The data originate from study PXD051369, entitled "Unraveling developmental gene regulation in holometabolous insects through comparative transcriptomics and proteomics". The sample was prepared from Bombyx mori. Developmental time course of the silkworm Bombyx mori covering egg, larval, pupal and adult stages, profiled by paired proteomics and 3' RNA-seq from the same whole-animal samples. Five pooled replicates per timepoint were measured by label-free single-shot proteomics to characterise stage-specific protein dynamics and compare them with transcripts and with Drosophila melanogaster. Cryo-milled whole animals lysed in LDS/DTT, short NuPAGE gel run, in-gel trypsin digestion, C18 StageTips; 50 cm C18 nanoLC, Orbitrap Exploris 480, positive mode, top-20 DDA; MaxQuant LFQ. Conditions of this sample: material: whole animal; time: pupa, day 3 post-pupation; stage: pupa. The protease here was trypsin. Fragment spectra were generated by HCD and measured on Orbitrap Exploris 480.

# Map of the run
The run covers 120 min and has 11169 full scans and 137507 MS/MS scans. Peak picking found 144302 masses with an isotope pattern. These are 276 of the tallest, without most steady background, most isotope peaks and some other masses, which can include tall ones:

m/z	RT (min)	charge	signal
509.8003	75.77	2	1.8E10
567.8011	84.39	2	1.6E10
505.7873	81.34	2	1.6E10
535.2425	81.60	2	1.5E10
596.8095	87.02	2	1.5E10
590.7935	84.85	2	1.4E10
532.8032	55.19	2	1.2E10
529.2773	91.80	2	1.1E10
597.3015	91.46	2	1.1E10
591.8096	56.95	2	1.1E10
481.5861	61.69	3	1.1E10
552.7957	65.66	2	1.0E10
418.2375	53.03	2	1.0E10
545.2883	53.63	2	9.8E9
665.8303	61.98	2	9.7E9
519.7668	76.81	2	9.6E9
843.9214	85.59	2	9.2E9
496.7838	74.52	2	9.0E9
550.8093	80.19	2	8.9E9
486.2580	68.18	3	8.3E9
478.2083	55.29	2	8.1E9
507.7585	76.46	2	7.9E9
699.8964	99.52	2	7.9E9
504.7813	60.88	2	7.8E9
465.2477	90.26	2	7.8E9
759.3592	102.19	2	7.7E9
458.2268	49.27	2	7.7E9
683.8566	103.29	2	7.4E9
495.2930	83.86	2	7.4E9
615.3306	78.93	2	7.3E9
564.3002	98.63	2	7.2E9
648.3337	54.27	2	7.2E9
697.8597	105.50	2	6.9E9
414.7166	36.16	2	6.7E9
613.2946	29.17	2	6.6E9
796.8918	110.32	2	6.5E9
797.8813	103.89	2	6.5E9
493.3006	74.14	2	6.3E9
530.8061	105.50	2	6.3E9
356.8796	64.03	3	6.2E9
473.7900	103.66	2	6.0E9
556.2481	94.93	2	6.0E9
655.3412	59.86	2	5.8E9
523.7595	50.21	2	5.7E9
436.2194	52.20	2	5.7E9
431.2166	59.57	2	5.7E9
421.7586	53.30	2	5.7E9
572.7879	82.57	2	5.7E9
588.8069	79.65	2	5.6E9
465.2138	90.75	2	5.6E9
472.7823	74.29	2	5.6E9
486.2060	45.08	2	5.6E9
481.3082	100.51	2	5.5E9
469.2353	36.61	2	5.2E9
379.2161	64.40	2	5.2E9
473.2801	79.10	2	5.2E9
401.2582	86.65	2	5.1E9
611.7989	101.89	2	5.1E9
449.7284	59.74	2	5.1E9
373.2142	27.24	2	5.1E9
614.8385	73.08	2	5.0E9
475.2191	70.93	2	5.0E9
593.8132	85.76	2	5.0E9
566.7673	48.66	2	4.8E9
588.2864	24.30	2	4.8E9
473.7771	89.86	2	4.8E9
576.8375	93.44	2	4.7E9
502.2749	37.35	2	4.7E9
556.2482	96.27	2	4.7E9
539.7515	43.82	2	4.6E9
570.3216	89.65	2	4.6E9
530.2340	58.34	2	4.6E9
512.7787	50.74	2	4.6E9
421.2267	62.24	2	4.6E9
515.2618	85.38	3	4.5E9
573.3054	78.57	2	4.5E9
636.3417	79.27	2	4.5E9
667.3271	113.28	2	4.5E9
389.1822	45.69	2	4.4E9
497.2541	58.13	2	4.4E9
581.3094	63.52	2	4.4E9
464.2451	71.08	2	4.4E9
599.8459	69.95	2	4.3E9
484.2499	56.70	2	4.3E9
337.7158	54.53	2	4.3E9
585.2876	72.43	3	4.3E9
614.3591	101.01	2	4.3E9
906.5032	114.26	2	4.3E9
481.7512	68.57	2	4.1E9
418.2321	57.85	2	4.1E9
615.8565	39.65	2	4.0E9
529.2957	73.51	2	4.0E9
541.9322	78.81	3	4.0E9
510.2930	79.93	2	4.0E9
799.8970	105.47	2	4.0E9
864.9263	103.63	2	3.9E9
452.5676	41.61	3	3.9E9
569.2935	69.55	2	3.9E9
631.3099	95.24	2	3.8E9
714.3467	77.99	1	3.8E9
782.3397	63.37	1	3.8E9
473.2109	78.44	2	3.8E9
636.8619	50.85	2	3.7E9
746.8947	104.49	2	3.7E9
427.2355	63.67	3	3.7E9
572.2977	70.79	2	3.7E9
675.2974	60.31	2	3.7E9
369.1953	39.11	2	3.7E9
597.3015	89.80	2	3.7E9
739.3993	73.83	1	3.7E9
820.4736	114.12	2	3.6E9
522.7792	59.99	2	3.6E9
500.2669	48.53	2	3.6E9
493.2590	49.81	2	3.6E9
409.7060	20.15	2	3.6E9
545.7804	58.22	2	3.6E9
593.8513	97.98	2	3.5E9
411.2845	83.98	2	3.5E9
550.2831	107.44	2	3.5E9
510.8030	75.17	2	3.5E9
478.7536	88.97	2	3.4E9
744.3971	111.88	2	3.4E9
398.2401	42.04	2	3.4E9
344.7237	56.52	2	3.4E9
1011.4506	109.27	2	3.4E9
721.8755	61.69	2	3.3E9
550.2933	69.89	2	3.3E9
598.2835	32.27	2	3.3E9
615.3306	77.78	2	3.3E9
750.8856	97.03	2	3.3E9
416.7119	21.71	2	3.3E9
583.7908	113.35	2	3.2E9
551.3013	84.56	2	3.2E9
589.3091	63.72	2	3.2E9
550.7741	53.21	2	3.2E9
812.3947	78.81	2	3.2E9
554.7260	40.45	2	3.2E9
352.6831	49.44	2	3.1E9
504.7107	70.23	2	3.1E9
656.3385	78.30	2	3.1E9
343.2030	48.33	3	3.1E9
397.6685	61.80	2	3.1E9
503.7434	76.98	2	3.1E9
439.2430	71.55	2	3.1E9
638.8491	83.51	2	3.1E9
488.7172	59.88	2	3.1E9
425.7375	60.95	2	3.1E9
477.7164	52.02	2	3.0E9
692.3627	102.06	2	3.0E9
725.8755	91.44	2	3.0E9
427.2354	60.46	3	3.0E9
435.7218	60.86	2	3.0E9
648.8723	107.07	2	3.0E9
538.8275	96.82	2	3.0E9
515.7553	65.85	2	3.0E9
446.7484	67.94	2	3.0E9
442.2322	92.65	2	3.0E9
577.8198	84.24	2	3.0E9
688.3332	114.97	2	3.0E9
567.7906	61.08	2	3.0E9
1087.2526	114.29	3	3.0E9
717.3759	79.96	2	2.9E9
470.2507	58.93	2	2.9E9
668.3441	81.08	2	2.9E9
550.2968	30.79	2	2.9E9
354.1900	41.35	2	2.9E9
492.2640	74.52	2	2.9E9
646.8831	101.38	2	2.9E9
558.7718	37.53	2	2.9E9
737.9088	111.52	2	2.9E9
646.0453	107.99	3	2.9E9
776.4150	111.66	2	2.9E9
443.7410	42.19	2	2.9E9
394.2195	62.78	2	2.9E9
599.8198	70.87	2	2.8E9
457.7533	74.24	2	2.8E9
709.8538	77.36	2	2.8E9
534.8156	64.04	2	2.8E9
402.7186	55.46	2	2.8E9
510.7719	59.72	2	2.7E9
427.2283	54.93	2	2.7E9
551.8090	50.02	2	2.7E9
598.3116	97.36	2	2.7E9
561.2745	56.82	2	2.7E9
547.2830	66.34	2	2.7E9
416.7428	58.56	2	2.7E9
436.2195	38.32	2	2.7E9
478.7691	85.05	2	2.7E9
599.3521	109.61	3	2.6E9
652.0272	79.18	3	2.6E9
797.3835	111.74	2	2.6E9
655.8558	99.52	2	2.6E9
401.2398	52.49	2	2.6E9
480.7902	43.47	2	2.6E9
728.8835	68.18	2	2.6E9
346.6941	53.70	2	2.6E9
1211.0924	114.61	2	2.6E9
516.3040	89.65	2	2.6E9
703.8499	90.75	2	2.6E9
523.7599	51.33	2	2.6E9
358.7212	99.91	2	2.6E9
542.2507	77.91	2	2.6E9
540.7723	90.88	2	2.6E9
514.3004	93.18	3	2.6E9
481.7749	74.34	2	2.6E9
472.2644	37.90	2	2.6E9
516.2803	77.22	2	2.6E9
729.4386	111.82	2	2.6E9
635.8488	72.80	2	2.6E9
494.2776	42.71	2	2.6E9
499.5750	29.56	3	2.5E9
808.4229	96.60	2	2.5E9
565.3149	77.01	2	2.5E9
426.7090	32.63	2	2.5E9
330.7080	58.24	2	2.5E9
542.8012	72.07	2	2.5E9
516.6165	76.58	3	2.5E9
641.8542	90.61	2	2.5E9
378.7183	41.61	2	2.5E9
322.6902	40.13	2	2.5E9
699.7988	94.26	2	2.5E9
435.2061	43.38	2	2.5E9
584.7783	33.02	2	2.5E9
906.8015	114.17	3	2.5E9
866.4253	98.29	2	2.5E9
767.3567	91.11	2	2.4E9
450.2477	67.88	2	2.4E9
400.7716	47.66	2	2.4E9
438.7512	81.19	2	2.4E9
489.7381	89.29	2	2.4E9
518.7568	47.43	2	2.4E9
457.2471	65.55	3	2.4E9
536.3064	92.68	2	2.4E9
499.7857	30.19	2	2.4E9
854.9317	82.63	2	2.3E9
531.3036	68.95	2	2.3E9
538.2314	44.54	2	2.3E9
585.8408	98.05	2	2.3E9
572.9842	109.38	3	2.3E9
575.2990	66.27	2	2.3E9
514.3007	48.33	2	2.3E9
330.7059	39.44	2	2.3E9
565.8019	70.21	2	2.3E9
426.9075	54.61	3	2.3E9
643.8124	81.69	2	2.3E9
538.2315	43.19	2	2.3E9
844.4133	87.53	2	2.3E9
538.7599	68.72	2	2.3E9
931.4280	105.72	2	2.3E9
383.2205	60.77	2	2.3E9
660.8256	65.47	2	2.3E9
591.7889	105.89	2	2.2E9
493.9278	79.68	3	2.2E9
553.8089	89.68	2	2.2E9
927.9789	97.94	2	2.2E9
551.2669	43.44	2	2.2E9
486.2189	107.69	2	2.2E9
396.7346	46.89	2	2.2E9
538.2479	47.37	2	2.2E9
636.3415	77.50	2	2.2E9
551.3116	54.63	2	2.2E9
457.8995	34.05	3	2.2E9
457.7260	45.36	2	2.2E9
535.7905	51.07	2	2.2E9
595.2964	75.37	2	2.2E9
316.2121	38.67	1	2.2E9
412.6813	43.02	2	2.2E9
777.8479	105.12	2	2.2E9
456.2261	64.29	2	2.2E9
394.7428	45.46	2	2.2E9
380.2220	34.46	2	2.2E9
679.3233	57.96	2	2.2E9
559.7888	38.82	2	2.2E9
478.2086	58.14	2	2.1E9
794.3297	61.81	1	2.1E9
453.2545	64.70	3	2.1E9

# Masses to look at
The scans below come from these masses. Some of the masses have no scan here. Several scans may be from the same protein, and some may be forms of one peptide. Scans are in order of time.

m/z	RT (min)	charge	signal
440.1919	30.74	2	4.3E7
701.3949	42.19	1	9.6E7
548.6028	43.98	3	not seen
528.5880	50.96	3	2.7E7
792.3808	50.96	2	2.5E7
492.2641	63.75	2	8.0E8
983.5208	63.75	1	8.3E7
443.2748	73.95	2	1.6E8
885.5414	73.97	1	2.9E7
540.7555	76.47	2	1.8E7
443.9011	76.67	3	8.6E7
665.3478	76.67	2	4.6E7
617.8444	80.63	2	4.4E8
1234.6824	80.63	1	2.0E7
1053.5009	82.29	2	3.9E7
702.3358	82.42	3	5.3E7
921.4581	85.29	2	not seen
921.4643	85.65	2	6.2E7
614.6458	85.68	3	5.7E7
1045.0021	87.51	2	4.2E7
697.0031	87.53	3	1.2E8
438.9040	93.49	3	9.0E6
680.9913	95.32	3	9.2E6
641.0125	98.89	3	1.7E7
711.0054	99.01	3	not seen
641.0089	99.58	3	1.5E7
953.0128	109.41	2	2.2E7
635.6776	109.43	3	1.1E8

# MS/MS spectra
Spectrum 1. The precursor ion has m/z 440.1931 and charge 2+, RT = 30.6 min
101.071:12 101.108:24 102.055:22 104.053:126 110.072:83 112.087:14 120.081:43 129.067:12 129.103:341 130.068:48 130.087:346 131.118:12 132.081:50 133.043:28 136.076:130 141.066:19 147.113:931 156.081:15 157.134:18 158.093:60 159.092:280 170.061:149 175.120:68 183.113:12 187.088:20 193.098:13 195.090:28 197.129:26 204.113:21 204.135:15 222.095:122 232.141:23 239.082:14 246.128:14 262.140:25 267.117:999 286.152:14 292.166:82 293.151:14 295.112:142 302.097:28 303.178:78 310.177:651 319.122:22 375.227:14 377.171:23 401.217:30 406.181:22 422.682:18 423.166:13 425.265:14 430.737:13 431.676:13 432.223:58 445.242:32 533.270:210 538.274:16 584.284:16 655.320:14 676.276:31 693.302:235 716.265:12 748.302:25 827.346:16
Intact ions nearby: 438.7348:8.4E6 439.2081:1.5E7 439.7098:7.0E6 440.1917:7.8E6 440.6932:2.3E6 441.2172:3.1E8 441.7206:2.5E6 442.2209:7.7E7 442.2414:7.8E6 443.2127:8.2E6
Ions assigned:
ion	m/z
E immonium	102.055
R-17 immonium	112.087
C(cam) immonium	133.043
y1-17	158.093
W immonium	159.092
y1	175.120
y2	232.141
y3-17	286.152
y3	303.178
a2	319.122
precursor-17^2	431.676
y4	432.223
y5	533.270
y6-17	676.276
y6	693.302
Top hit: WC[Carbamidomethyl]TEAGR
Chance of being right: 0.99
Source protein: N-acyl-aliphatic-L-amino acid amidohydrolase (A0A8R2AST7)

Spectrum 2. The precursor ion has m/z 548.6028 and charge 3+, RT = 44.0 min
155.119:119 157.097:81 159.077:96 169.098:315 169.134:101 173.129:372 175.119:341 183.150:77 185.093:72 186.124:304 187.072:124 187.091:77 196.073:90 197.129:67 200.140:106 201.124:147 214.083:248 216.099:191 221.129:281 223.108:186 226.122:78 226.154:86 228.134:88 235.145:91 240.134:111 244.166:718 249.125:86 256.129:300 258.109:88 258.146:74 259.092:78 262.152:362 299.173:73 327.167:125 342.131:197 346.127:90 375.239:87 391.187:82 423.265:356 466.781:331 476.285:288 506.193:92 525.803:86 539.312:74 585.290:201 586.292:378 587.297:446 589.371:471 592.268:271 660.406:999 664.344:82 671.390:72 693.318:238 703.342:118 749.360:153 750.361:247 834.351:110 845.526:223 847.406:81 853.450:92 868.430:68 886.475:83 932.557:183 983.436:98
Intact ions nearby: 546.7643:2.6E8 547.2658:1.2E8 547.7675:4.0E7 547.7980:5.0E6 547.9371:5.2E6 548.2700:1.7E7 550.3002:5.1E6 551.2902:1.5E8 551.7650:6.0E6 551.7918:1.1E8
Ions assigned:
ion	m/z
y1	175.119
y2	262.152
y6	592.268
y7	693.318
Top hit: M[Oxidation]SIKPQTFTGGTDSR with an M+2 precursor
Chance of being right: 0.40
Source protein: N-acyl-aliphatic-L-amino acid amidohydrolase (A0A8R2AST7), if the peptide is right

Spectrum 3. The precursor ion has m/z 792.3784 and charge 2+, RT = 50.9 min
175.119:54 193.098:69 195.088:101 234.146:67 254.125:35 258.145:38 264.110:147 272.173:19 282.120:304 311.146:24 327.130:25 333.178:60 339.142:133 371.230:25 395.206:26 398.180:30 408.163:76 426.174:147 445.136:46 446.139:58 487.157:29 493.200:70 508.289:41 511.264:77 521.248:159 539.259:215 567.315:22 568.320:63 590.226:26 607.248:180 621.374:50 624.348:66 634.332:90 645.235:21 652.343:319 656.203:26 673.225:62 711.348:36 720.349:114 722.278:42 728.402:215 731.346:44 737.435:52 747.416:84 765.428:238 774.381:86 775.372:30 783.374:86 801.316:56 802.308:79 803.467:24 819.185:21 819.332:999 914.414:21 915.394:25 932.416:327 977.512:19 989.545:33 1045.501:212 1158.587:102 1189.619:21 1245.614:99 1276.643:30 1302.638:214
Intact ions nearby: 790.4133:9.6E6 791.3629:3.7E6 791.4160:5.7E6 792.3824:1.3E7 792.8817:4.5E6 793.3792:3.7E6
Ions assigned:
ion	m/z
internal GH	195.088
a3	254.125
y2-18	258.145
b3-18	264.110
b3	282.120
a4	311.146
internal PDN	327.130
y3	333.178
b4	339.142
internal GSLL	371.230
internal HGSL	395.206
a5	398.180
b5-18	408.163
b5	426.174
a6	511.264
b6-18	521.248
b6	539.259
y5-17	590.226
y5	607.248
a7	624.348
b7-18	634.332
b7	652.343
internal PDNC[Carbamidomethyl]GE	673.225
y13-18^2	711.348
y13^2	720.349
y6	722.278
a8	737.435
b8-18	747.416
b8	765.428
precursor-18^2	783.374
y7-18	801.316
y7-17	802.308
y7	819.332
y8-18	914.414
y8-17	915.394
y8	932.416
b10	977.512
y9	1045.501
y10	1158.587
y11	1245.614
y12	1302.638
Top hit: SGHGSLLLPDNC[Carbamidomethyl]GEK
Chance of being right: 0.99
Source protein: N-acyl-aliphatic-L-amino acid amidohydrolase (A0A8R2AST7)

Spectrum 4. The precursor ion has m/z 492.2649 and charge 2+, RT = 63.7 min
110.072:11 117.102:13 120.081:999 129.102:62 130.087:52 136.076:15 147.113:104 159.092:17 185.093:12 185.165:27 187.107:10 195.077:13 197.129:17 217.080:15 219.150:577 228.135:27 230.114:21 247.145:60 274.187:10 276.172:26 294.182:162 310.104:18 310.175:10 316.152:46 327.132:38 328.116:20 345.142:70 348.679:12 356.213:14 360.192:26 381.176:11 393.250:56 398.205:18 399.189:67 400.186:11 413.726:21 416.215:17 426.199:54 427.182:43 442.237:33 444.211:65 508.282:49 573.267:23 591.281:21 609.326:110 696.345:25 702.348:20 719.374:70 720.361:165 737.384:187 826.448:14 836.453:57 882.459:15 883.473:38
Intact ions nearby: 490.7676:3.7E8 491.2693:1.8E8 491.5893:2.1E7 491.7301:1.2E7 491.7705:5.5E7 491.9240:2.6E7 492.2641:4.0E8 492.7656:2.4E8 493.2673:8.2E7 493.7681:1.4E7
Ions assigned:
ion	m/z
F immonium	120.081
y1-18	129.102
y1-17	130.087
y1	147.113
internal TD	217.080
a2	219.150
internal VQ	228.135
internal QT	230.114
b2	247.145
y2-18	276.172
y2	294.182
internal TDV	316.152
internal QTD-18	327.132
internal QTD	345.142
y6-18^2	360.192
y3	393.250
internal VQTD	444.211
y4	508.282
b5-18	573.267
b5	591.281
y5	609.326
y6-18	719.374
y6-17	720.361
y6	737.384
y7	836.453
Top hit: FVQTDVFK
Chance of being right: 0.99
Source protein: N-acyl-aliphatic-L-amino acid amidohydrolase (A0A8R2AST7)

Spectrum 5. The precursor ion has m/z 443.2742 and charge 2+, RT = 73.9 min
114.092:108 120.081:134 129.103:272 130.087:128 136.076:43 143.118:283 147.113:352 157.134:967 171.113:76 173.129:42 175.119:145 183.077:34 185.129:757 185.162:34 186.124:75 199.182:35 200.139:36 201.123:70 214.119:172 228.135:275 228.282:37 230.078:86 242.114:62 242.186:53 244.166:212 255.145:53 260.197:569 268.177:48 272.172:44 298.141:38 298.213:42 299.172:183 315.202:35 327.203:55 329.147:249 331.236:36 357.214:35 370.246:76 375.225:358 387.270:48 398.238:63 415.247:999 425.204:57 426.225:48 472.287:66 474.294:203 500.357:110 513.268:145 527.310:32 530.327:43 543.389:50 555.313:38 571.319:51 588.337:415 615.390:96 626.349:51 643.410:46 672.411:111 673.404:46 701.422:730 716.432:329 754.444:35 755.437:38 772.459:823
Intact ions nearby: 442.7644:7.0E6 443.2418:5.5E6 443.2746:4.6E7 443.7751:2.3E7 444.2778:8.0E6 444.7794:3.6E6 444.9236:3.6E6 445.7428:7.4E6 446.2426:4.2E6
Ions assigned:
ion	m/z
y1-18	129.103
y1-17	130.087
y1	147.113
a2	157.134
b2	185.129
internal NV-28	186.124
internal LN-28	200.139
internal NV	214.119
internal LN	228.135
y2-18	242.186
y2	260.197
b3	298.213
internal ALN	299.172
internal LNV	327.203
internal NVD	329.147
y3-18	357.214
y3	375.225
internal ALNV	398.238
y4	474.294
y5	588.337
b6	626.349
y6	701.422
y7-18	754.444
y7-17	755.437
y7	772.459
Top hit: IALNVDLK
Chance of being right: 0.99
Source protein: N-acyl-aliphatic-L-amino acid amidohydrolase (A0A8R2AST7)

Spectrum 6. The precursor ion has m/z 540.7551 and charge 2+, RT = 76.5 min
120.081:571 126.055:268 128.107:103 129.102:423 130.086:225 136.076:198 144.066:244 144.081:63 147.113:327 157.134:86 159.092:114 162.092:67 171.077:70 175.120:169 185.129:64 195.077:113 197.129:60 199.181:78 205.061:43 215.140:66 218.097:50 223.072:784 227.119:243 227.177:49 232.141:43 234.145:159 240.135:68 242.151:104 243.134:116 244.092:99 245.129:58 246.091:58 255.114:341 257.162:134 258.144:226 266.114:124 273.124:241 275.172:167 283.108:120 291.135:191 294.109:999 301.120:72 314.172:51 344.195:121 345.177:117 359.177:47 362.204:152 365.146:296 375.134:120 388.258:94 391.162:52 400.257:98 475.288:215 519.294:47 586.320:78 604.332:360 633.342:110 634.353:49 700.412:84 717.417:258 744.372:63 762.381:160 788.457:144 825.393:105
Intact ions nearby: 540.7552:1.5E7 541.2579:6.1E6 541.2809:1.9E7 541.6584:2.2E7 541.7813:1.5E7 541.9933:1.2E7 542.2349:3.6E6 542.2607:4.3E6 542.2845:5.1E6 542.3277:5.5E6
Ions assigned:
ion	m/z
F immonium	120.081
y1-18	129.102
y1-17	130.086
a1	144.066
y1	147.113
y2-18	257.162
y2-17	258.144
y2	275.172
a2	291.135
b2-18	301.120
internal NMI	359.177
internal ENM	375.134
y3	388.258
internal FEN	391.162
y4	519.294
y5	633.342
y6-18	744.372
y6	762.381
Top hit: [Acetyl]-EFENMIQK
Chance of being right: 0.80
Source protein: N-acyl-aliphatic-L-amino acid amidohydrolase (A0A8R2AST7), if the peptide is right

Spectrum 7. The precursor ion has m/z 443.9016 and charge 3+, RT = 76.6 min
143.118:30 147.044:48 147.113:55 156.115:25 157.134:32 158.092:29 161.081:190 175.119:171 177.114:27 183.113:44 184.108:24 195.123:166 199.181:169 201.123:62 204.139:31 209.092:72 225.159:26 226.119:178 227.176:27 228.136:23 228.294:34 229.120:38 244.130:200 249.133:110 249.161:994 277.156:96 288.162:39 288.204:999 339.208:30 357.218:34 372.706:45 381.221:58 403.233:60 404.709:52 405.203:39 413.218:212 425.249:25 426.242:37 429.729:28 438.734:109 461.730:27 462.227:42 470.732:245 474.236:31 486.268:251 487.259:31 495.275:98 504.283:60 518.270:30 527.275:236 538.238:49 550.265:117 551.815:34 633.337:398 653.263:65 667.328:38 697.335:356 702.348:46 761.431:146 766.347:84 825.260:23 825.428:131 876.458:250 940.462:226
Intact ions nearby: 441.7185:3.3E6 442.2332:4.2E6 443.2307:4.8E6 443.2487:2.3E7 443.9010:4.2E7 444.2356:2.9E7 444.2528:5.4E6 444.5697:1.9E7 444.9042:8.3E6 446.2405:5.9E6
Ions assigned:
ion	m/z
y1-17	158.092
y1	175.119
internal II-28	199.181
internal ID-28	201.123
internal II	227.176
internal ID	229.120
internal DK	244.130
a2	249.161
b2	277.156
y2	288.204
y6-64^2	381.221
y3	403.233
y6-17^2	404.709
y6^2	413.218
y7-64^2	438.734
y7-18^2	461.730
y7^2	470.732
y4-64	486.268
b4-18	487.259
y8-64^2	495.275
internal IDKF	504.283
y8-18^2	518.270
y8^2	527.275
internal DKFM[Oxidation]	538.238
y4	550.265
y5-64	633.337
y5	697.335
y6-64	761.431
y6	825.428
y7-64	876.458
y7	940.462
Top hit: YIIDKFM[Oxidation]DLR
Chance of being right: 0.99
Source protein: N-acyl-aliphatic-L-amino acid amidohydrolase (A0A8R2AST7)

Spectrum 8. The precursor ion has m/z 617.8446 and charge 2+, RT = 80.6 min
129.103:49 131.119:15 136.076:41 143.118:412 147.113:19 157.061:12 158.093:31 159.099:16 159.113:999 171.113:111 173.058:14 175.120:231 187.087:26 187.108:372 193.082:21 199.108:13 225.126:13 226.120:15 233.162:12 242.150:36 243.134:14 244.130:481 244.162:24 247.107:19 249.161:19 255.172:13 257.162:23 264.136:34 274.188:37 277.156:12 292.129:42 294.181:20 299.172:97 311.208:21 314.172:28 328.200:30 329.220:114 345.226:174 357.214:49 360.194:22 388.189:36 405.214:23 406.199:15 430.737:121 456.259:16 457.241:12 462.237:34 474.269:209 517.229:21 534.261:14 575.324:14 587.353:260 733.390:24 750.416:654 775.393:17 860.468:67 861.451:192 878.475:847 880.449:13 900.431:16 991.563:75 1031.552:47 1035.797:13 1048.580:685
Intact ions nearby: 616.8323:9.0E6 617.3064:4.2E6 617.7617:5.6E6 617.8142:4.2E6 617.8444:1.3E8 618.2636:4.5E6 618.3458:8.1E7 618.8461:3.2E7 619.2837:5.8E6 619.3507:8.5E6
Ions assigned:
ion	m/z
Y immonium	136.076
internal GI-28	143.118
y1-17	158.093
a2	159.113
internal GI	171.113
y1	175.120
b2	187.108
internal IE-18	225.126
b3-18	226.120
internal IQ	242.150
internal IE	243.134
b3	244.130
internal YI-28	249.161
y2-17	257.162
internal QY-28	264.136
y2	274.188
internal YI	277.156
internal QY	292.129
y5^2	294.181
internal GIQ	299.172
internal IEA	314.172
y3-17	328.200
a4	329.220
y3	345.226
b4	357.214
internal YIE-18	388.189
internal IQY	405.214
internal YIE	406.199
y7-18^2	430.737
y4-18	456.259
y4-17	457.241
internal GIQY	462.237
y4	474.269
internal QYIE	534.261
y5	587.353
y6-17	733.390
y6	750.416
y7-18	860.468
y7-17	861.451
y7	878.475
y8	991.563
y9-17	1031.552
y9	1048.580
Top hit: SVGIQYIEAVR
Chance of being right: 0.99
Source protein: N-acyl-aliphatic-L-amino acid amidohydrolase (A0A8R2AST7)

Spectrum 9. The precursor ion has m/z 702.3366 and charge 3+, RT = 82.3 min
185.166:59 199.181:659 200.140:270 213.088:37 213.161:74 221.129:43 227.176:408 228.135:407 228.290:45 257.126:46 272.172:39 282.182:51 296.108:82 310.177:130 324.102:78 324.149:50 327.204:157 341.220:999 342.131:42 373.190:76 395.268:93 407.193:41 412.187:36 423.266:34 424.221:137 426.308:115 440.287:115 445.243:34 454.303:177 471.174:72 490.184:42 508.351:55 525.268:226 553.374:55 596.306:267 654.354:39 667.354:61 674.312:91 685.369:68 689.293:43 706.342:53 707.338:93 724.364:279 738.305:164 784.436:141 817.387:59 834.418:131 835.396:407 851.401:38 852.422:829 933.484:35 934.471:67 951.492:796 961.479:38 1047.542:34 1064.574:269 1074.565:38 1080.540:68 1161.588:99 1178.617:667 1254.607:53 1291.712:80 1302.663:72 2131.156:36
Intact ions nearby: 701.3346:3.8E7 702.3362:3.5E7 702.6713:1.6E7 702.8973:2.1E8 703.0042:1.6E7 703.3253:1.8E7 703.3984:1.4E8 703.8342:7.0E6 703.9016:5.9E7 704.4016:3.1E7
Ions assigned:
ion	m/z
y5-64	445.243
b6-18	667.354
y8-64	674.312
b6	685.369
y8	738.305
b7	784.436
y9	851.401
b11	1254.607
Top hit: TVHLSFVPDEEIGGDTGM[Oxidation]GK
Chance of being right: 0.60
Source protein: N-acyl-aliphatic-L-amino acid amidohydrolase (A0A8R2AST7), if the peptide is right
Another precursor seems to contribute: ILNLVQQATNYK [z=2] - b2 227.176, y2 310.177, b3 341.220, y3 424.221, b4 454.303, y4 525.268, b5 553.374, y5 596.306, y6 724.364, y7 852.422, y8 951.492, y9 1064.574, y10 1178.617, y11 1291.712

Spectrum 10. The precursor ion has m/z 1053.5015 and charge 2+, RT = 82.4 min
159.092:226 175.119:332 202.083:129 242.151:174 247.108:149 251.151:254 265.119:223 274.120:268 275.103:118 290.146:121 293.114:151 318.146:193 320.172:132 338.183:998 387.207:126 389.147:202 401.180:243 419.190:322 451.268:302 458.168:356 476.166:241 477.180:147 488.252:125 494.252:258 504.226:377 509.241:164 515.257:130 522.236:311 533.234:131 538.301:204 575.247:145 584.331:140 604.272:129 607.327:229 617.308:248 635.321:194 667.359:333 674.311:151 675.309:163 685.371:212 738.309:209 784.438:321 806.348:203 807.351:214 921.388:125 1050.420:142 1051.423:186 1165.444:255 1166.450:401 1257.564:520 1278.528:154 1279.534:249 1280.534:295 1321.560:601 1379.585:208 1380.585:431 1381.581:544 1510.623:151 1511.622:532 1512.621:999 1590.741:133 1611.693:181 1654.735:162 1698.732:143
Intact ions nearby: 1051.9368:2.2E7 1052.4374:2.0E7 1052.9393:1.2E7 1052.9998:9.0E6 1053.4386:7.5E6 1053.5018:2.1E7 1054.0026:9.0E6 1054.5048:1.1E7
Ions assigned:
ion	m/z
b3-18	320.172
b3	338.183
b4	451.268
y5	509.241
b5	538.301
b6-18	667.359
y8-64	674.311
y8-64 isotope	675.309
b6	685.371
y8	738.309
b7	784.438
y13-64	1257.564
y13	1321.560
y16-64	1590.741
y16	1654.735
Top hit: TVHLSFVPDEEIGGDTGM[Oxidation]GK with an M+1 precursor
Chance of being right: 0.90
Source protein: N-acyl-aliphatic-L-amino acid amidohydrolase (A0A8R2AST7)

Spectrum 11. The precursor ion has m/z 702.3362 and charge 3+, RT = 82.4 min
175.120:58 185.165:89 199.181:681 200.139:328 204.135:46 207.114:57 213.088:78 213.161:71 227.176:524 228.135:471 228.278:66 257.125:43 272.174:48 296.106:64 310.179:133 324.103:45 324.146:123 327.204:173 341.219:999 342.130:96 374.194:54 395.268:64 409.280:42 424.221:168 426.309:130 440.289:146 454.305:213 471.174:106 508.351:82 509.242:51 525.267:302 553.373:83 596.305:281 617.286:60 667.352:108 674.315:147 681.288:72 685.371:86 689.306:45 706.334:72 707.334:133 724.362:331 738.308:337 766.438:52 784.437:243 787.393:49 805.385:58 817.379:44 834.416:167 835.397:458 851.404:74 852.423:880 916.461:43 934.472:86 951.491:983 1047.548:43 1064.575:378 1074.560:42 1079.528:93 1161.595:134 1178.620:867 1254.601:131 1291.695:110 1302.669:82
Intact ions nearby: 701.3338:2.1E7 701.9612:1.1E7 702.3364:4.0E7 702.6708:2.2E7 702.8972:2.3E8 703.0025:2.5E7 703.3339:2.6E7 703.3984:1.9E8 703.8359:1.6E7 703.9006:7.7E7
Ions assigned:
ion	m/z
y2	204.135
y5	509.242
b6-18	667.352
y8-64	674.315
y7	681.288
b6	685.371
y8	738.308
b7-18	766.438
b7	784.437
y9-64	787.393
y9	851.404
b11	1254.601
Top hit: TVHLSFVPDEEIGGDTGM[Oxidation]GK
Chance of being right: 0.90
Source protein: N-acyl-aliphatic-L-amino acid amidohydrolase (A0A8R2AST7)
Another precursor seems to contribute: ILNLVQQATNYK [z=2] - b2 227.176, y2 310.179, b3 341.219, y3 424.221, b4 454.305, y4 525.267, b5 553.373, y5 596.305, y6 724.362, y7 852.423, y8 951.491, y9 1064.575, y10 1178.620

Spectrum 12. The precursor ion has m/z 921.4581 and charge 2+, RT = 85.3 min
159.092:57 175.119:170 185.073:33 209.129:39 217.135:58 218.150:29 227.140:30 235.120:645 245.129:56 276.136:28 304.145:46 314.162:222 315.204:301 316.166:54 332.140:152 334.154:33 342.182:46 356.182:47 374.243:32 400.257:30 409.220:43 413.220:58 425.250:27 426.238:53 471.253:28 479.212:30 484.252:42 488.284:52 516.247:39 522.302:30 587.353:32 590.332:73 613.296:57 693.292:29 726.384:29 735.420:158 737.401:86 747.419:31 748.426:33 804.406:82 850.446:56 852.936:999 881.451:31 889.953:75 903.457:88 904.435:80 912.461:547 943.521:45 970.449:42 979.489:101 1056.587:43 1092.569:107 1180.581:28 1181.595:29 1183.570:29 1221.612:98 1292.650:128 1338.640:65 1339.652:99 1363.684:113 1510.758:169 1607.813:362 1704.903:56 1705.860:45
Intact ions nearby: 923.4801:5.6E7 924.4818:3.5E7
Ions assigned:
ion	m/z
y1	175.119
internal PF-28	217.135
b2	235.120
internal PF	245.129
b3-18	314.162
internal PFA	316.166
internal PPF	342.182
y3	409.220
internal PPFA	413.220
internal PFAAE	516.247
y4	522.302
internal PPFAAE	613.296
y6	735.420
y14^2	804.406
y7	850.446
y15^2	852.936
precursor-18^2	912.461
y8	979.489
y9	1092.569
y10	1221.612
y11	1292.650
y12	1363.684
y13	1510.758
y14	1607.813
Top hit: HPPFAAEIEDNVIYAR
Chance of being right: 0.90
Source protein: N-acyl-aliphatic-L-amino acid amidohydrolase (A0A8R2AST7)

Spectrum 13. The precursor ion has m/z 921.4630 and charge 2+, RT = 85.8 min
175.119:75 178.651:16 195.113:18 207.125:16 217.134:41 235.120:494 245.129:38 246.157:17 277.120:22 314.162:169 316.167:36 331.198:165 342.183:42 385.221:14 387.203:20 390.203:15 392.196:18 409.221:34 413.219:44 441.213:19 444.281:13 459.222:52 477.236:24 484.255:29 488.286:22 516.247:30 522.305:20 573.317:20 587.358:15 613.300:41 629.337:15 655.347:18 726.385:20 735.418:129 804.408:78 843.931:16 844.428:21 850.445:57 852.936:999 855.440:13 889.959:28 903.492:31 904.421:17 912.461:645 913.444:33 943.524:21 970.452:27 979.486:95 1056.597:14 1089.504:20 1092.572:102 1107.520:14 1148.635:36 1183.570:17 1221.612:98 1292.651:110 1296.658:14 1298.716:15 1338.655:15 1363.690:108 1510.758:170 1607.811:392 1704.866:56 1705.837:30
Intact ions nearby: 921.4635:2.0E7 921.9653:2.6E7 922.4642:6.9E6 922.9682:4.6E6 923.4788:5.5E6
The same precursor as scan 12. Recurring here: that scan's y9, y10, y11, y12, y13, y14, y14^2 and y15^2.
Ions assigned:
ion	m/z
y1	175.119
internal PP	195.113
a2	207.125
internal PF-28	217.134
b2	235.120
internal PF	245.129
y2	246.157
b3-18	314.162
internal PFA	316.167
internal PPF	342.183
internal PFAA	387.203
y3-17	392.196
y3	409.221
internal PPFA	413.219
internal PPFAA	484.255
internal PFAAE	516.247
y4	522.305
internal PPFAAE	613.300
y6	735.418
y14^2	804.408
y15-18^2	843.931
y15-17^2	844.428
y7	850.445
y15^2	852.936
precursor-18^2	912.461
y8	979.486
b10-18	1089.504
y9	1092.572
b10	1107.520
y10	1221.612
y11	1292.651
y12	1363.690
y13	1510.758
y14	1607.811
y15	1704.866
Top hit: HPPFAAEIEDNVIYAR
Chance of being right: 0.99
Source protein: N-acyl-aliphatic-L-amino acid amidohydrolase (A0A8R2AST7)

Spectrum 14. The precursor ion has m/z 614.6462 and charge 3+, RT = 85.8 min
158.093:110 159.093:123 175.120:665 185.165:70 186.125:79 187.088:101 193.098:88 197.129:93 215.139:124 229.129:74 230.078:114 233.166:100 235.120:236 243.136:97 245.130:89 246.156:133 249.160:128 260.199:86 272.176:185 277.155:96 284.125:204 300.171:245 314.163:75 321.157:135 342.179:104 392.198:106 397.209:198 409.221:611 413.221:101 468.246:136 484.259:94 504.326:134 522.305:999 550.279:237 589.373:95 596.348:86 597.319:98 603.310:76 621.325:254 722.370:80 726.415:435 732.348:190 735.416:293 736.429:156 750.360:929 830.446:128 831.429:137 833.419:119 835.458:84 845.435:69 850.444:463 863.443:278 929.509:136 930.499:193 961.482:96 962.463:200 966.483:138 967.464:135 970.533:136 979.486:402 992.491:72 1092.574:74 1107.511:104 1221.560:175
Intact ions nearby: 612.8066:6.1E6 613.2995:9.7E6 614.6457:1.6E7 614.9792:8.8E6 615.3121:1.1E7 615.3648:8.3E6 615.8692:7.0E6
The same neutral mass as scan 13, at another charge and at about the same time. Shared peaks include scan 13's y1, y2, y3, y4, y6, y7, y8 and y9.
Ions assigned:
ion	m/z
y1-17	158.093
y1	175.120
internal EI-28	215.139
y2-17	229.129
internal DN	230.078
b2	235.120
internal EI	243.136
internal PF	245.130
y2	246.156
internal IY-28	249.160
internal IY	277.155
b3-18	314.163
y3-17	392.198
y3	409.221
internal PPFA	413.221
internal PPFAA	484.259
y4	522.305
b5	550.279
b6-18	603.310
a7	722.370
b7-18	732.348
y6	735.416
b7	750.360
y7-17	833.419
b8-18	845.435
y7	850.444
b8	863.443
y8-18	961.482
y8-17	962.463
y8	979.486
b9	992.491
y9	1092.574
b10	1107.511
b11	1221.560
Top hit: HPPFAAEIEDNVIYAR
Chance of being right: 0.99
Source protein: N-acyl-aliphatic-L-amino acid amidohydrolase (A0A8R2AST7)

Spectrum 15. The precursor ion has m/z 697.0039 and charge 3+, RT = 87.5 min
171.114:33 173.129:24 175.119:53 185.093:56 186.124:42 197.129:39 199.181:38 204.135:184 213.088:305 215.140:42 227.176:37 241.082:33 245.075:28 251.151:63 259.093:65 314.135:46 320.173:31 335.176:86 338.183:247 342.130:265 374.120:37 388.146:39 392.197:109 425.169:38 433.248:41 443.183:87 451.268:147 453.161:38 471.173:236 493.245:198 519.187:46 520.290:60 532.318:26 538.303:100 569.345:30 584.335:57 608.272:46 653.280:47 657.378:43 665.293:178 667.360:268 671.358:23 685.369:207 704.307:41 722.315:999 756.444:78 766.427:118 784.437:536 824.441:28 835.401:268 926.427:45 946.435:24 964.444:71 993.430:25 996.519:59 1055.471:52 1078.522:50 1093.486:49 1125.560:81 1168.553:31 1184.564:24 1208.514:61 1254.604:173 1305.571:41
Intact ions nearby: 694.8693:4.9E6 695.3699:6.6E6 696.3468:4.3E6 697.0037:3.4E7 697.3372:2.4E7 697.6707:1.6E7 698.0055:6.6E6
Against scan 11, this peptide measures about 16.00 Da lighter. Shared peaks include that scan's b6, b7, b11 and y2. Moved by the same mass: that scan's y5 to 493.245, y7 to 665.293, y8 to 722.315, y9 to 835.401.
Ions assigned:
ion	m/z
internal IG	171.114
a2	173.129
internal PD-28	185.093
y2-18	186.124
internal VP	197.129
y2	204.135
internal PD	213.088
internal EE-18	241.082
internal HL	251.151
internal EE	259.093
b3-18	320.173
y3	335.176
b3	338.183
internal PDE	342.130
internal DEE	374.120
y4	392.197
b4	451.268
internal PDEE	471.173
y5	493.245
b5-18	520.290
b5	538.303
y6	608.272
a6	657.378
y7	665.293
b6-18	667.360
b6	685.369
y8-18	704.307
y8	722.315
a7	756.444
b7-18	766.427
b7	784.437
y9	835.401
y10-18	946.435
y10	964.444
b9	996.519
y11	1093.486
b10	1125.560
y12	1208.514
b11	1254.604
y13	1305.571
Top hit: TVHLSFVPDEEIGGDTGMGK
Chance of being right: 0.99
Source protein: N-acyl-aliphatic-L-amino acid amidohydrolase (A0A8R2AST7)

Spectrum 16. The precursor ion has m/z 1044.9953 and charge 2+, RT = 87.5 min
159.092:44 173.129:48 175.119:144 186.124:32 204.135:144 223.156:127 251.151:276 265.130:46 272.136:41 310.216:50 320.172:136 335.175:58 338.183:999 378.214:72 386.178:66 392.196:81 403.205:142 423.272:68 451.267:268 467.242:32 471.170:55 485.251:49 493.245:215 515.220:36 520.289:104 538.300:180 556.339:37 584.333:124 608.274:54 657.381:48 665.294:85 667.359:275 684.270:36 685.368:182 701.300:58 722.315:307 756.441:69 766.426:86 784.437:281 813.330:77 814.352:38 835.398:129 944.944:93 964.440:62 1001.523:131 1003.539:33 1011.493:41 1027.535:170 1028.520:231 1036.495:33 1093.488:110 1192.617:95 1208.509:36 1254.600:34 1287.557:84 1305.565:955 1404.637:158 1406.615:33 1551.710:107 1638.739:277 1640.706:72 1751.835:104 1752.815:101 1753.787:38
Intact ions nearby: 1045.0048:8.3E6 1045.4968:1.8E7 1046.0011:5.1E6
The same neutral mass as scan 15, at another charge and at about the same time. Recurring here: that scan's y6, y7, y8, y9, y10, y11, y12 and y13.
Ions assigned:
ion	m/z
a2	173.129
y2-18	186.124
y2	204.135
internal HL-28	223.156
internal HL	251.151
b3-18	320.172
y3	335.175
b3	338.183
y4	392.196
a4	423.272
b4	451.267
internal PDEE	471.170
internal HLSF	485.251
y5	493.245
b5-18	520.289
b5	538.300
y6	608.274
y7	665.294
b6-18	667.359
b6	685.368
y8	722.315
a7	756.441
b7-18	766.426
b7	784.437
y9	835.398
y18^2	944.944
y10	964.440
precursor-17^2	1036.495
y11	1093.488
y12	1208.509
b11	1254.600
y13-18	1287.557
y13	1305.565
y14	1404.637
y15	1551.710
y16	1638.739
y17	1751.835
Top hit: TVHLSFVPDEEIGGDTGMGK
Chance of being right: 0.90
Source protein: N-acyl-aliphatic-L-amino acid amidohydrolase (A0A8R2AST7)

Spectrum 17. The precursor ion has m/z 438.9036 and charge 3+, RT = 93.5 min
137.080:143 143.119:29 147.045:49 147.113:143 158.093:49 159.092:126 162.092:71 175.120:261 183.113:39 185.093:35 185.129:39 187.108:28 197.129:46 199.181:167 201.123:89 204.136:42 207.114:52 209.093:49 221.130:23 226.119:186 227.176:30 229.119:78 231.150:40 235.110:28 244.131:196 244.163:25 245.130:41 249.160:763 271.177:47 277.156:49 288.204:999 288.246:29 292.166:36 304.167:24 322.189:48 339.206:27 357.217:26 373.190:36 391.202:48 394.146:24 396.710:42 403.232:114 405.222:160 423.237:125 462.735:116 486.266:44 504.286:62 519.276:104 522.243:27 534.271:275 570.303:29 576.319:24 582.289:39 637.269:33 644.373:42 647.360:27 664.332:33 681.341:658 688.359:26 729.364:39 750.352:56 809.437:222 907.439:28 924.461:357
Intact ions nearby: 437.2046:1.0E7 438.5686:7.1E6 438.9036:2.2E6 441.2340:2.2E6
Ions assigned:
ion	m/z
y1-17	158.093
y1	175.120
internal II-28	199.181
internal ID-28	201.123
internal II	227.176
internal ID	229.119
internal DK	244.131
a2	249.160
y2-17	271.177
b2	277.156
y2	288.204
internal IDK	357.217
internal DKF	391.202
internal FMD	394.146
y6-17^2	396.710
y3	403.232
y6^2	405.222
y7^2	462.735
internal IDKF	504.286
y8^2	519.276
internal DKFM	522.243
y4	534.271
y5	681.341
y6	809.437
y7-17	907.439
y7	924.461
Top hit: YIIDKFMDLR with an M+1 precursor
Chance of being right: 0.99
Source protein: N-acyl-aliphatic-L-amino acid amidohydrolase (A0A8R2AST7)

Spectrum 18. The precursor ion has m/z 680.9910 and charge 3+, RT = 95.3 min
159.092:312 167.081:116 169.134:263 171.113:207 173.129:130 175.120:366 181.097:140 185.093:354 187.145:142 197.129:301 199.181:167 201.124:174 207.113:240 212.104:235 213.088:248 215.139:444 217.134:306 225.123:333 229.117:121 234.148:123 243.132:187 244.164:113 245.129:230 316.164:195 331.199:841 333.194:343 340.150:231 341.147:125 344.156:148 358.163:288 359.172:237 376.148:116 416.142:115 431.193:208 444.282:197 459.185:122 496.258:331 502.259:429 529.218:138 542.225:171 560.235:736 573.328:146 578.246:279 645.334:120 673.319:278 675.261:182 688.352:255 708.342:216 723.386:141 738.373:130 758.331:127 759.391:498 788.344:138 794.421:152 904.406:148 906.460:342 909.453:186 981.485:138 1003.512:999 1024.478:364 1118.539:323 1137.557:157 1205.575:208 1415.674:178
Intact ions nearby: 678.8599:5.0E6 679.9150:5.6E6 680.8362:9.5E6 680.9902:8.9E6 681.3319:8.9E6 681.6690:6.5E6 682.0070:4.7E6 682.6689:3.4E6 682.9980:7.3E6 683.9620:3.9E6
Ions assigned:
ion	m/z
W immonium	159.092
a2	185.093
b2	213.088
y2-17	316.164
y2	333.194
b3	376.148
internal DDAN	416.142
b4-18	459.185
y3	496.258
b5-18	560.235
b5	578.246
y5	723.386
b7-18	758.331
y6	794.421
b8	904.406
y7	909.453
y8	1024.478
y9	1137.557
Top hit: DPYTTPTQLDDANIYWK
Chance of being right: 0.99
Source protein: N-acyl-aliphatic-L-amino acid amidohydrolase (A0A8R2AST7)

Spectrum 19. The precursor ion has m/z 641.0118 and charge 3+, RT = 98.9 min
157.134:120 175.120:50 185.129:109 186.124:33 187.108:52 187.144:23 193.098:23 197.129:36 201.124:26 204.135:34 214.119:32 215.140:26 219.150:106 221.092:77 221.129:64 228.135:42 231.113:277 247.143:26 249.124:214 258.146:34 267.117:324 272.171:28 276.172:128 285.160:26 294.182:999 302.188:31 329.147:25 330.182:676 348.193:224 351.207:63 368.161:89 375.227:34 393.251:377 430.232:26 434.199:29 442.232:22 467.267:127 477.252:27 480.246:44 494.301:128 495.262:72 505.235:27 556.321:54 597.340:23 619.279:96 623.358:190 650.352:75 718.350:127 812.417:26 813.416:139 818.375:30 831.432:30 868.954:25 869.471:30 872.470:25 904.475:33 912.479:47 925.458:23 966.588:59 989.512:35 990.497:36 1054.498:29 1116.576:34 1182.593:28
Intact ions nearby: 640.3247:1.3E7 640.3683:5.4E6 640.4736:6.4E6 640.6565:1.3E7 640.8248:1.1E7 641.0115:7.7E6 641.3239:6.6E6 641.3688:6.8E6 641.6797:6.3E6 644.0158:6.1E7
Ions assigned:
ion	m/z
a2	157.134
b2	185.129
y2-17	258.146
b5-17	494.301
y13^2	812.417
y14^2	868.954
y15-64^2	872.470
y15^2	904.475
y7	925.458
y8-64	990.497
y8	1054.498
y9	1182.593
Top hit: IALNVDLKEFENM[Oxidation]IQK
Chance of being right: 0.90
Source protein: N-acyl-aliphatic-L-amino acid amidohydrolase (A0A8R2AST7)

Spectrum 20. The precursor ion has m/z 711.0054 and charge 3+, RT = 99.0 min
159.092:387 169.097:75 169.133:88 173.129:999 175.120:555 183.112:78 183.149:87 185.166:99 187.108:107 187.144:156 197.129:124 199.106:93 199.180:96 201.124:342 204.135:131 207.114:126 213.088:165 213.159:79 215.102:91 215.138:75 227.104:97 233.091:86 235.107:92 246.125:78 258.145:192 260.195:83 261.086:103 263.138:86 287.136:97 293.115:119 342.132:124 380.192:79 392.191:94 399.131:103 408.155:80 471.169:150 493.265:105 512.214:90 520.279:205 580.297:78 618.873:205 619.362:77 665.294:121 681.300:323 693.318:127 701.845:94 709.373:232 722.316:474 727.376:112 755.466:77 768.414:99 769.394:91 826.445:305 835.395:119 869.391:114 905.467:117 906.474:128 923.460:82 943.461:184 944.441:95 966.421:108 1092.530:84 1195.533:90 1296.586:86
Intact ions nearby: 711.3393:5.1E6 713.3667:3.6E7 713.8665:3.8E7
Ions assigned: no ion series assigned
Top hit: unassigned

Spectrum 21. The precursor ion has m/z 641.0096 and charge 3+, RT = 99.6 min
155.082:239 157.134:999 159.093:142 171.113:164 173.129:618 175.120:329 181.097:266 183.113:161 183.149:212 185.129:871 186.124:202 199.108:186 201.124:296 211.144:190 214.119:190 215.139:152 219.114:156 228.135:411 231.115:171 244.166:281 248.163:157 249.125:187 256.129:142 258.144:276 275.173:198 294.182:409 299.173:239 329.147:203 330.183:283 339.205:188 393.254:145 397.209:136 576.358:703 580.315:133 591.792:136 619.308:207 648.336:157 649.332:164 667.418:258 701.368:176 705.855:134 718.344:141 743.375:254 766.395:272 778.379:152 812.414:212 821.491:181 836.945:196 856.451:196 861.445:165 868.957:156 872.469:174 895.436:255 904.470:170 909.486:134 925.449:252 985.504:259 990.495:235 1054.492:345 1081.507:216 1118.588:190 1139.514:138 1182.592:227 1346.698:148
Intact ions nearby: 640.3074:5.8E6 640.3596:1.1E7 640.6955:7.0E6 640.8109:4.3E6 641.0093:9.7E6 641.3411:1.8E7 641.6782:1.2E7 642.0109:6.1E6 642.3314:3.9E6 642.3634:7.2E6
The same precursor as scan 19. Shared peaks include that scan's b2, y7, y8, y9, y13^2, y14^2 and y15^2.
Ions assigned:
ion	m/z
a2	157.134
b2	185.129
y2-17	258.144
y2	275.173
internal ALN	299.173
internal NVD	329.147
y9^2	591.792
y10^2	648.336
y5	649.332
y11^2	705.855
y6	778.379
y13^2	812.414
y7-64	861.445
y14^2	868.957
y15-64^2	872.469
y15^2	904.470
y7	925.449
y8-64	990.495
y8	1054.492
y9-64	1118.588
y9	1182.592
y11-64	1346.698
Top hit: IALNVDLKEFENM[Oxidation]IQK
Chance of being right: 0.99
Source protein: N-acyl-aliphatic-L-amino acid amidohydrolase (A0A8R2AST7)
Another precursor seems to contribute: SLKPLQPGIELYNAFTK [z=3] - b2 201.124, y2 248.163, y5 580.315, b6 667.418, y6 743.375, b8 821.491, y8 985.504

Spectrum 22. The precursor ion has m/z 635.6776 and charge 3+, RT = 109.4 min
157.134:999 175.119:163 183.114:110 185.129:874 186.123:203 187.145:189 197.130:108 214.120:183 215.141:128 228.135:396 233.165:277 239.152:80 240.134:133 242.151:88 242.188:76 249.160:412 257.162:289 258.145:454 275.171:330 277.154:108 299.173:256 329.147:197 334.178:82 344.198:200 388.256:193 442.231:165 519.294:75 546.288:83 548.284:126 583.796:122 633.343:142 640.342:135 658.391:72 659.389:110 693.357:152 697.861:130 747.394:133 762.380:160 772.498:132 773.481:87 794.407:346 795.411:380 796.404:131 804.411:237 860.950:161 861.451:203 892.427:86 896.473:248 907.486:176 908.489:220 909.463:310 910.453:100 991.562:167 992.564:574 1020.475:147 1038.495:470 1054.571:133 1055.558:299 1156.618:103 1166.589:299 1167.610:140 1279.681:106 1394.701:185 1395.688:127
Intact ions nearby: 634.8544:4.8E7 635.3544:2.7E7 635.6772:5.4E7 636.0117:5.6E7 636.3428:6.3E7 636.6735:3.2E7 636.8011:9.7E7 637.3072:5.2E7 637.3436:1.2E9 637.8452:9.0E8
Relative to scan 21, the neutral mass is about 16.00 Da lighter. Shared peaks include scan 21's b2 and y2. Shifted by that mass: that scan's y5 to 633.343, y6 to 762.380, y7 to 909.463, y8 to 1038.495, y9 to 1166.589.
Ions assigned:
ion	m/z
a2	157.134
b2	185.129
internal NV-28	186.123
internal NV	214.120
internal LN	228.135
internal IQ	242.151
internal LK	242.188
y2-18	257.162
y2-17	258.145
y2	275.171
internal ALN	299.173
internal NVD	329.147
y3	388.256
internal LNVD	442.231
y4	519.294
y9^2	583.796
y5	633.343
y10^2	640.342
y11^2	697.861
y12^2	747.394
y6	762.380
y13-18^2	795.411
y13^2	804.411
y14^2	860.950
y14^2 isotope	861.451
y7-17	892.427
y15^2	896.473
y7	909.463
y8-18	1020.475
y8	1038.495
y9	1166.589
y10	1279.681
y11	1394.701
Top hit: IALNVDLKEFENMIQK
Chance of being right: 0.99
Source protein: N-acyl-aliphatic-L-amino acid amidohydrolase (A0A8R2AST7)
Another precursor seems to contribute: LTFLTFELER [z=2] - y1 175.119, b2 215.141, y4 546.288, y5 693.357, y6 794.407, y7 907.486

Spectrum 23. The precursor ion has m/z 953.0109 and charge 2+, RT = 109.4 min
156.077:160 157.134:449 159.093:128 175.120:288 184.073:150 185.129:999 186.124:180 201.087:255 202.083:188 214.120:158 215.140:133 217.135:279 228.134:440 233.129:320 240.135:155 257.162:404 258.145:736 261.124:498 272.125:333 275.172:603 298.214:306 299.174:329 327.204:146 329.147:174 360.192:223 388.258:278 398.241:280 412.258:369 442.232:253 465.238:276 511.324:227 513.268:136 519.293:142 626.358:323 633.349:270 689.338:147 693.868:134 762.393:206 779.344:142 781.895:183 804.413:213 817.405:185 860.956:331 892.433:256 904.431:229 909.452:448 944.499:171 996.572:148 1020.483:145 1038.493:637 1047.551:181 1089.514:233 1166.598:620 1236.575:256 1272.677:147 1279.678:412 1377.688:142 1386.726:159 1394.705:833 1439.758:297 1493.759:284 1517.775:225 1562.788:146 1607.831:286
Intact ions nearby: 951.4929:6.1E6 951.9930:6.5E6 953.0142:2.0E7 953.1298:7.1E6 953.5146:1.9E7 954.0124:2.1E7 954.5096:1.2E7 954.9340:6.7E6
Same neutral mass as scan 22, in a different charge state and at about the same time. Recurring here: scan 22's y6, y7, y8, y9, y10, y11, y13^2 and y14^2.
Ions assigned:
ion	m/z
a2	157.134
b2	185.129
internal NV-28	186.124
internal NV	214.120
internal LN	228.134
y2-18	257.162
y2-17	258.145
y2	275.172
b3	298.214
internal ALN	299.174
internal LNV	327.204
internal NVD	329.147
y3	388.258
internal ALNV	398.241
b4	412.258
internal LNVD	442.232
b5	511.324
y4	519.293
b6	626.358
y5	633.349
y11-17^2	689.338
b12^2	693.868
y6	762.393
y13^2	804.413
y14^2	860.956
y7-17	892.433
y7	909.452
precursor-17^2	944.499
b9	996.572
y8-18	1020.483
y8	1038.493
y9	1166.598
b11	1272.677
y10	1279.678
y11-17	1377.688
b12	1386.726
y11	1394.705
y12	1493.759
b13	1517.775
y13	1607.831
Top hit: IALNVDLKEFENMIQK
Chance of being right: 0.99
Source protein: N-acyl-aliphatic-L-amino acid amidohydrolase (A0A8R2AST7)

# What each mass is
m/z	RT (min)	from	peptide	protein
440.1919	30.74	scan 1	WC[Carbamidomethyl]TEAGR	N-acyl-aliphatic-L-amino acid amidohydrolase (A0A8R2AST7)
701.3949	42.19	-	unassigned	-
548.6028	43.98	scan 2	M[Oxidation]SIKPQTFTGGTDSR with an M+2 precursor (only a guess)	N-acyl-aliphatic-L-amino acid amidohydrolase (A0A8R2AST7), if the peptide is right
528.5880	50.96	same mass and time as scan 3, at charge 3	SGHGSLLLPDNC[Carbamidomethyl]GEK	N-acyl-aliphatic-L-amino acid amidohydrolase (A0A8R2AST7)
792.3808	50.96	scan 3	SGHGSLLLPDNC[Carbamidomethyl]GEK	N-acyl-aliphatic-L-amino acid amidohydrolase (A0A8R2AST7)
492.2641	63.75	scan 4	FVQTDVFK	N-acyl-aliphatic-L-amino acid amidohydrolase (A0A8R2AST7)
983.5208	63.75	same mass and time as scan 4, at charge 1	FVQTDVFK	N-acyl-aliphatic-L-amino acid amidohydrolase (A0A8R2AST7)
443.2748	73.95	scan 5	IALNVDLK	N-acyl-aliphatic-L-amino acid amidohydrolase (A0A8R2AST7)
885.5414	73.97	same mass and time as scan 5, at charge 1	IALNVDLK	N-acyl-aliphatic-L-amino acid amidohydrolase (A0A8R2AST7)
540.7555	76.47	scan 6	[Acetyl]-EFENMIQK (uncertain)	N-acyl-aliphatic-L-amino acid amidohydrolase (A0A8R2AST7), if the peptide is right
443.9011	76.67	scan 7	YIIDKFM[Oxidation]DLR	N-acyl-aliphatic-L-amino acid amidohydrolase (A0A8R2AST7)
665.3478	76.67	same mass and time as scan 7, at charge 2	YIIDKFM[Oxidation]DLR	N-acyl-aliphatic-L-amino acid amidohydrolase (A0A8R2AST7)
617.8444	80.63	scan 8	SVGIQYIEAVR	N-acyl-aliphatic-L-amino acid amidohydrolase (A0A8R2AST7)
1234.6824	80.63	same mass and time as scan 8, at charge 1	SVGIQYIEAVR	N-acyl-aliphatic-L-amino acid amidohydrolase (A0A8R2AST7)
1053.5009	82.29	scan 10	TVHLSFVPDEEIGGDTGM[Oxidation]GK with an M+1 precursor	N-acyl-aliphatic-L-amino acid amidohydrolase (A0A8R2AST7)
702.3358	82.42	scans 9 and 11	TVHLSFVPDEEIGGDTGM[Oxidation]GK	N-acyl-aliphatic-L-amino acid amidohydrolase (A0A8R2AST7)
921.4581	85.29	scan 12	HPPFAAEIEDNVIYAR	N-acyl-aliphatic-L-amino acid amidohydrolase (A0A8R2AST7)
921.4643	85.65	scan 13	HPPFAAEIEDNVIYAR	N-acyl-aliphatic-L-amino acid amidohydrolase (A0A8R2AST7)
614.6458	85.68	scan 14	HPPFAAEIEDNVIYAR	N-acyl-aliphatic-L-amino acid amidohydrolase (A0A8R2AST7)
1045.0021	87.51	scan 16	TVHLSFVPDEEIGGDTGMGK	N-acyl-aliphatic-L-amino acid amidohydrolase (A0A8R2AST7)
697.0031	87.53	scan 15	TVHLSFVPDEEIGGDTGMGK	N-acyl-aliphatic-L-amino acid amidohydrolase (A0A8R2AST7)
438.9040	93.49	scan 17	YIIDKFMDLR with an M+1 precursor	N-acyl-aliphatic-L-amino acid amidohydrolase (A0A8R2AST7)
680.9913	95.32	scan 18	DPYTTPTQLDDANIYWK	N-acyl-aliphatic-L-amino acid amidohydrolase (A0A8R2AST7)
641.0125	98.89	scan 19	IALNVDLKEFENM[Oxidation]IQK	N-acyl-aliphatic-L-amino acid amidohydrolase (A0A8R2AST7)
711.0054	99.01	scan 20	unassigned	-
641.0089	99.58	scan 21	IALNVDLKEFENM[Oxidation]IQK	N-acyl-aliphatic-L-amino acid amidohydrolase (A0A8R2AST7)
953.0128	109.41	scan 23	IALNVDLKEFENMIQK	N-acyl-aliphatic-L-amino acid amidohydrolase (A0A8R2AST7)
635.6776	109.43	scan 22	IALNVDLKEFENMIQK	N-acyl-aliphatic-L-amino acid amidohydrolase (A0A8R2AST7)

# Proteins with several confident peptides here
- Scans 1, 3, 4, 5, 7, 8, 10, 11, 12, 13, 14, 15, 16, 17, 18, 19, 21, 22 and 23: 10 peptides of N-acyl-aliphatic-L-amino acid amidohydrolase (A0A8R2AST7). These scans cover residues 96-111, 118-128, 140-167, 206-220, 223-232, 279-301 and 311-327 of its 403 residues. Scans 2, 6 and 9 may belong here too.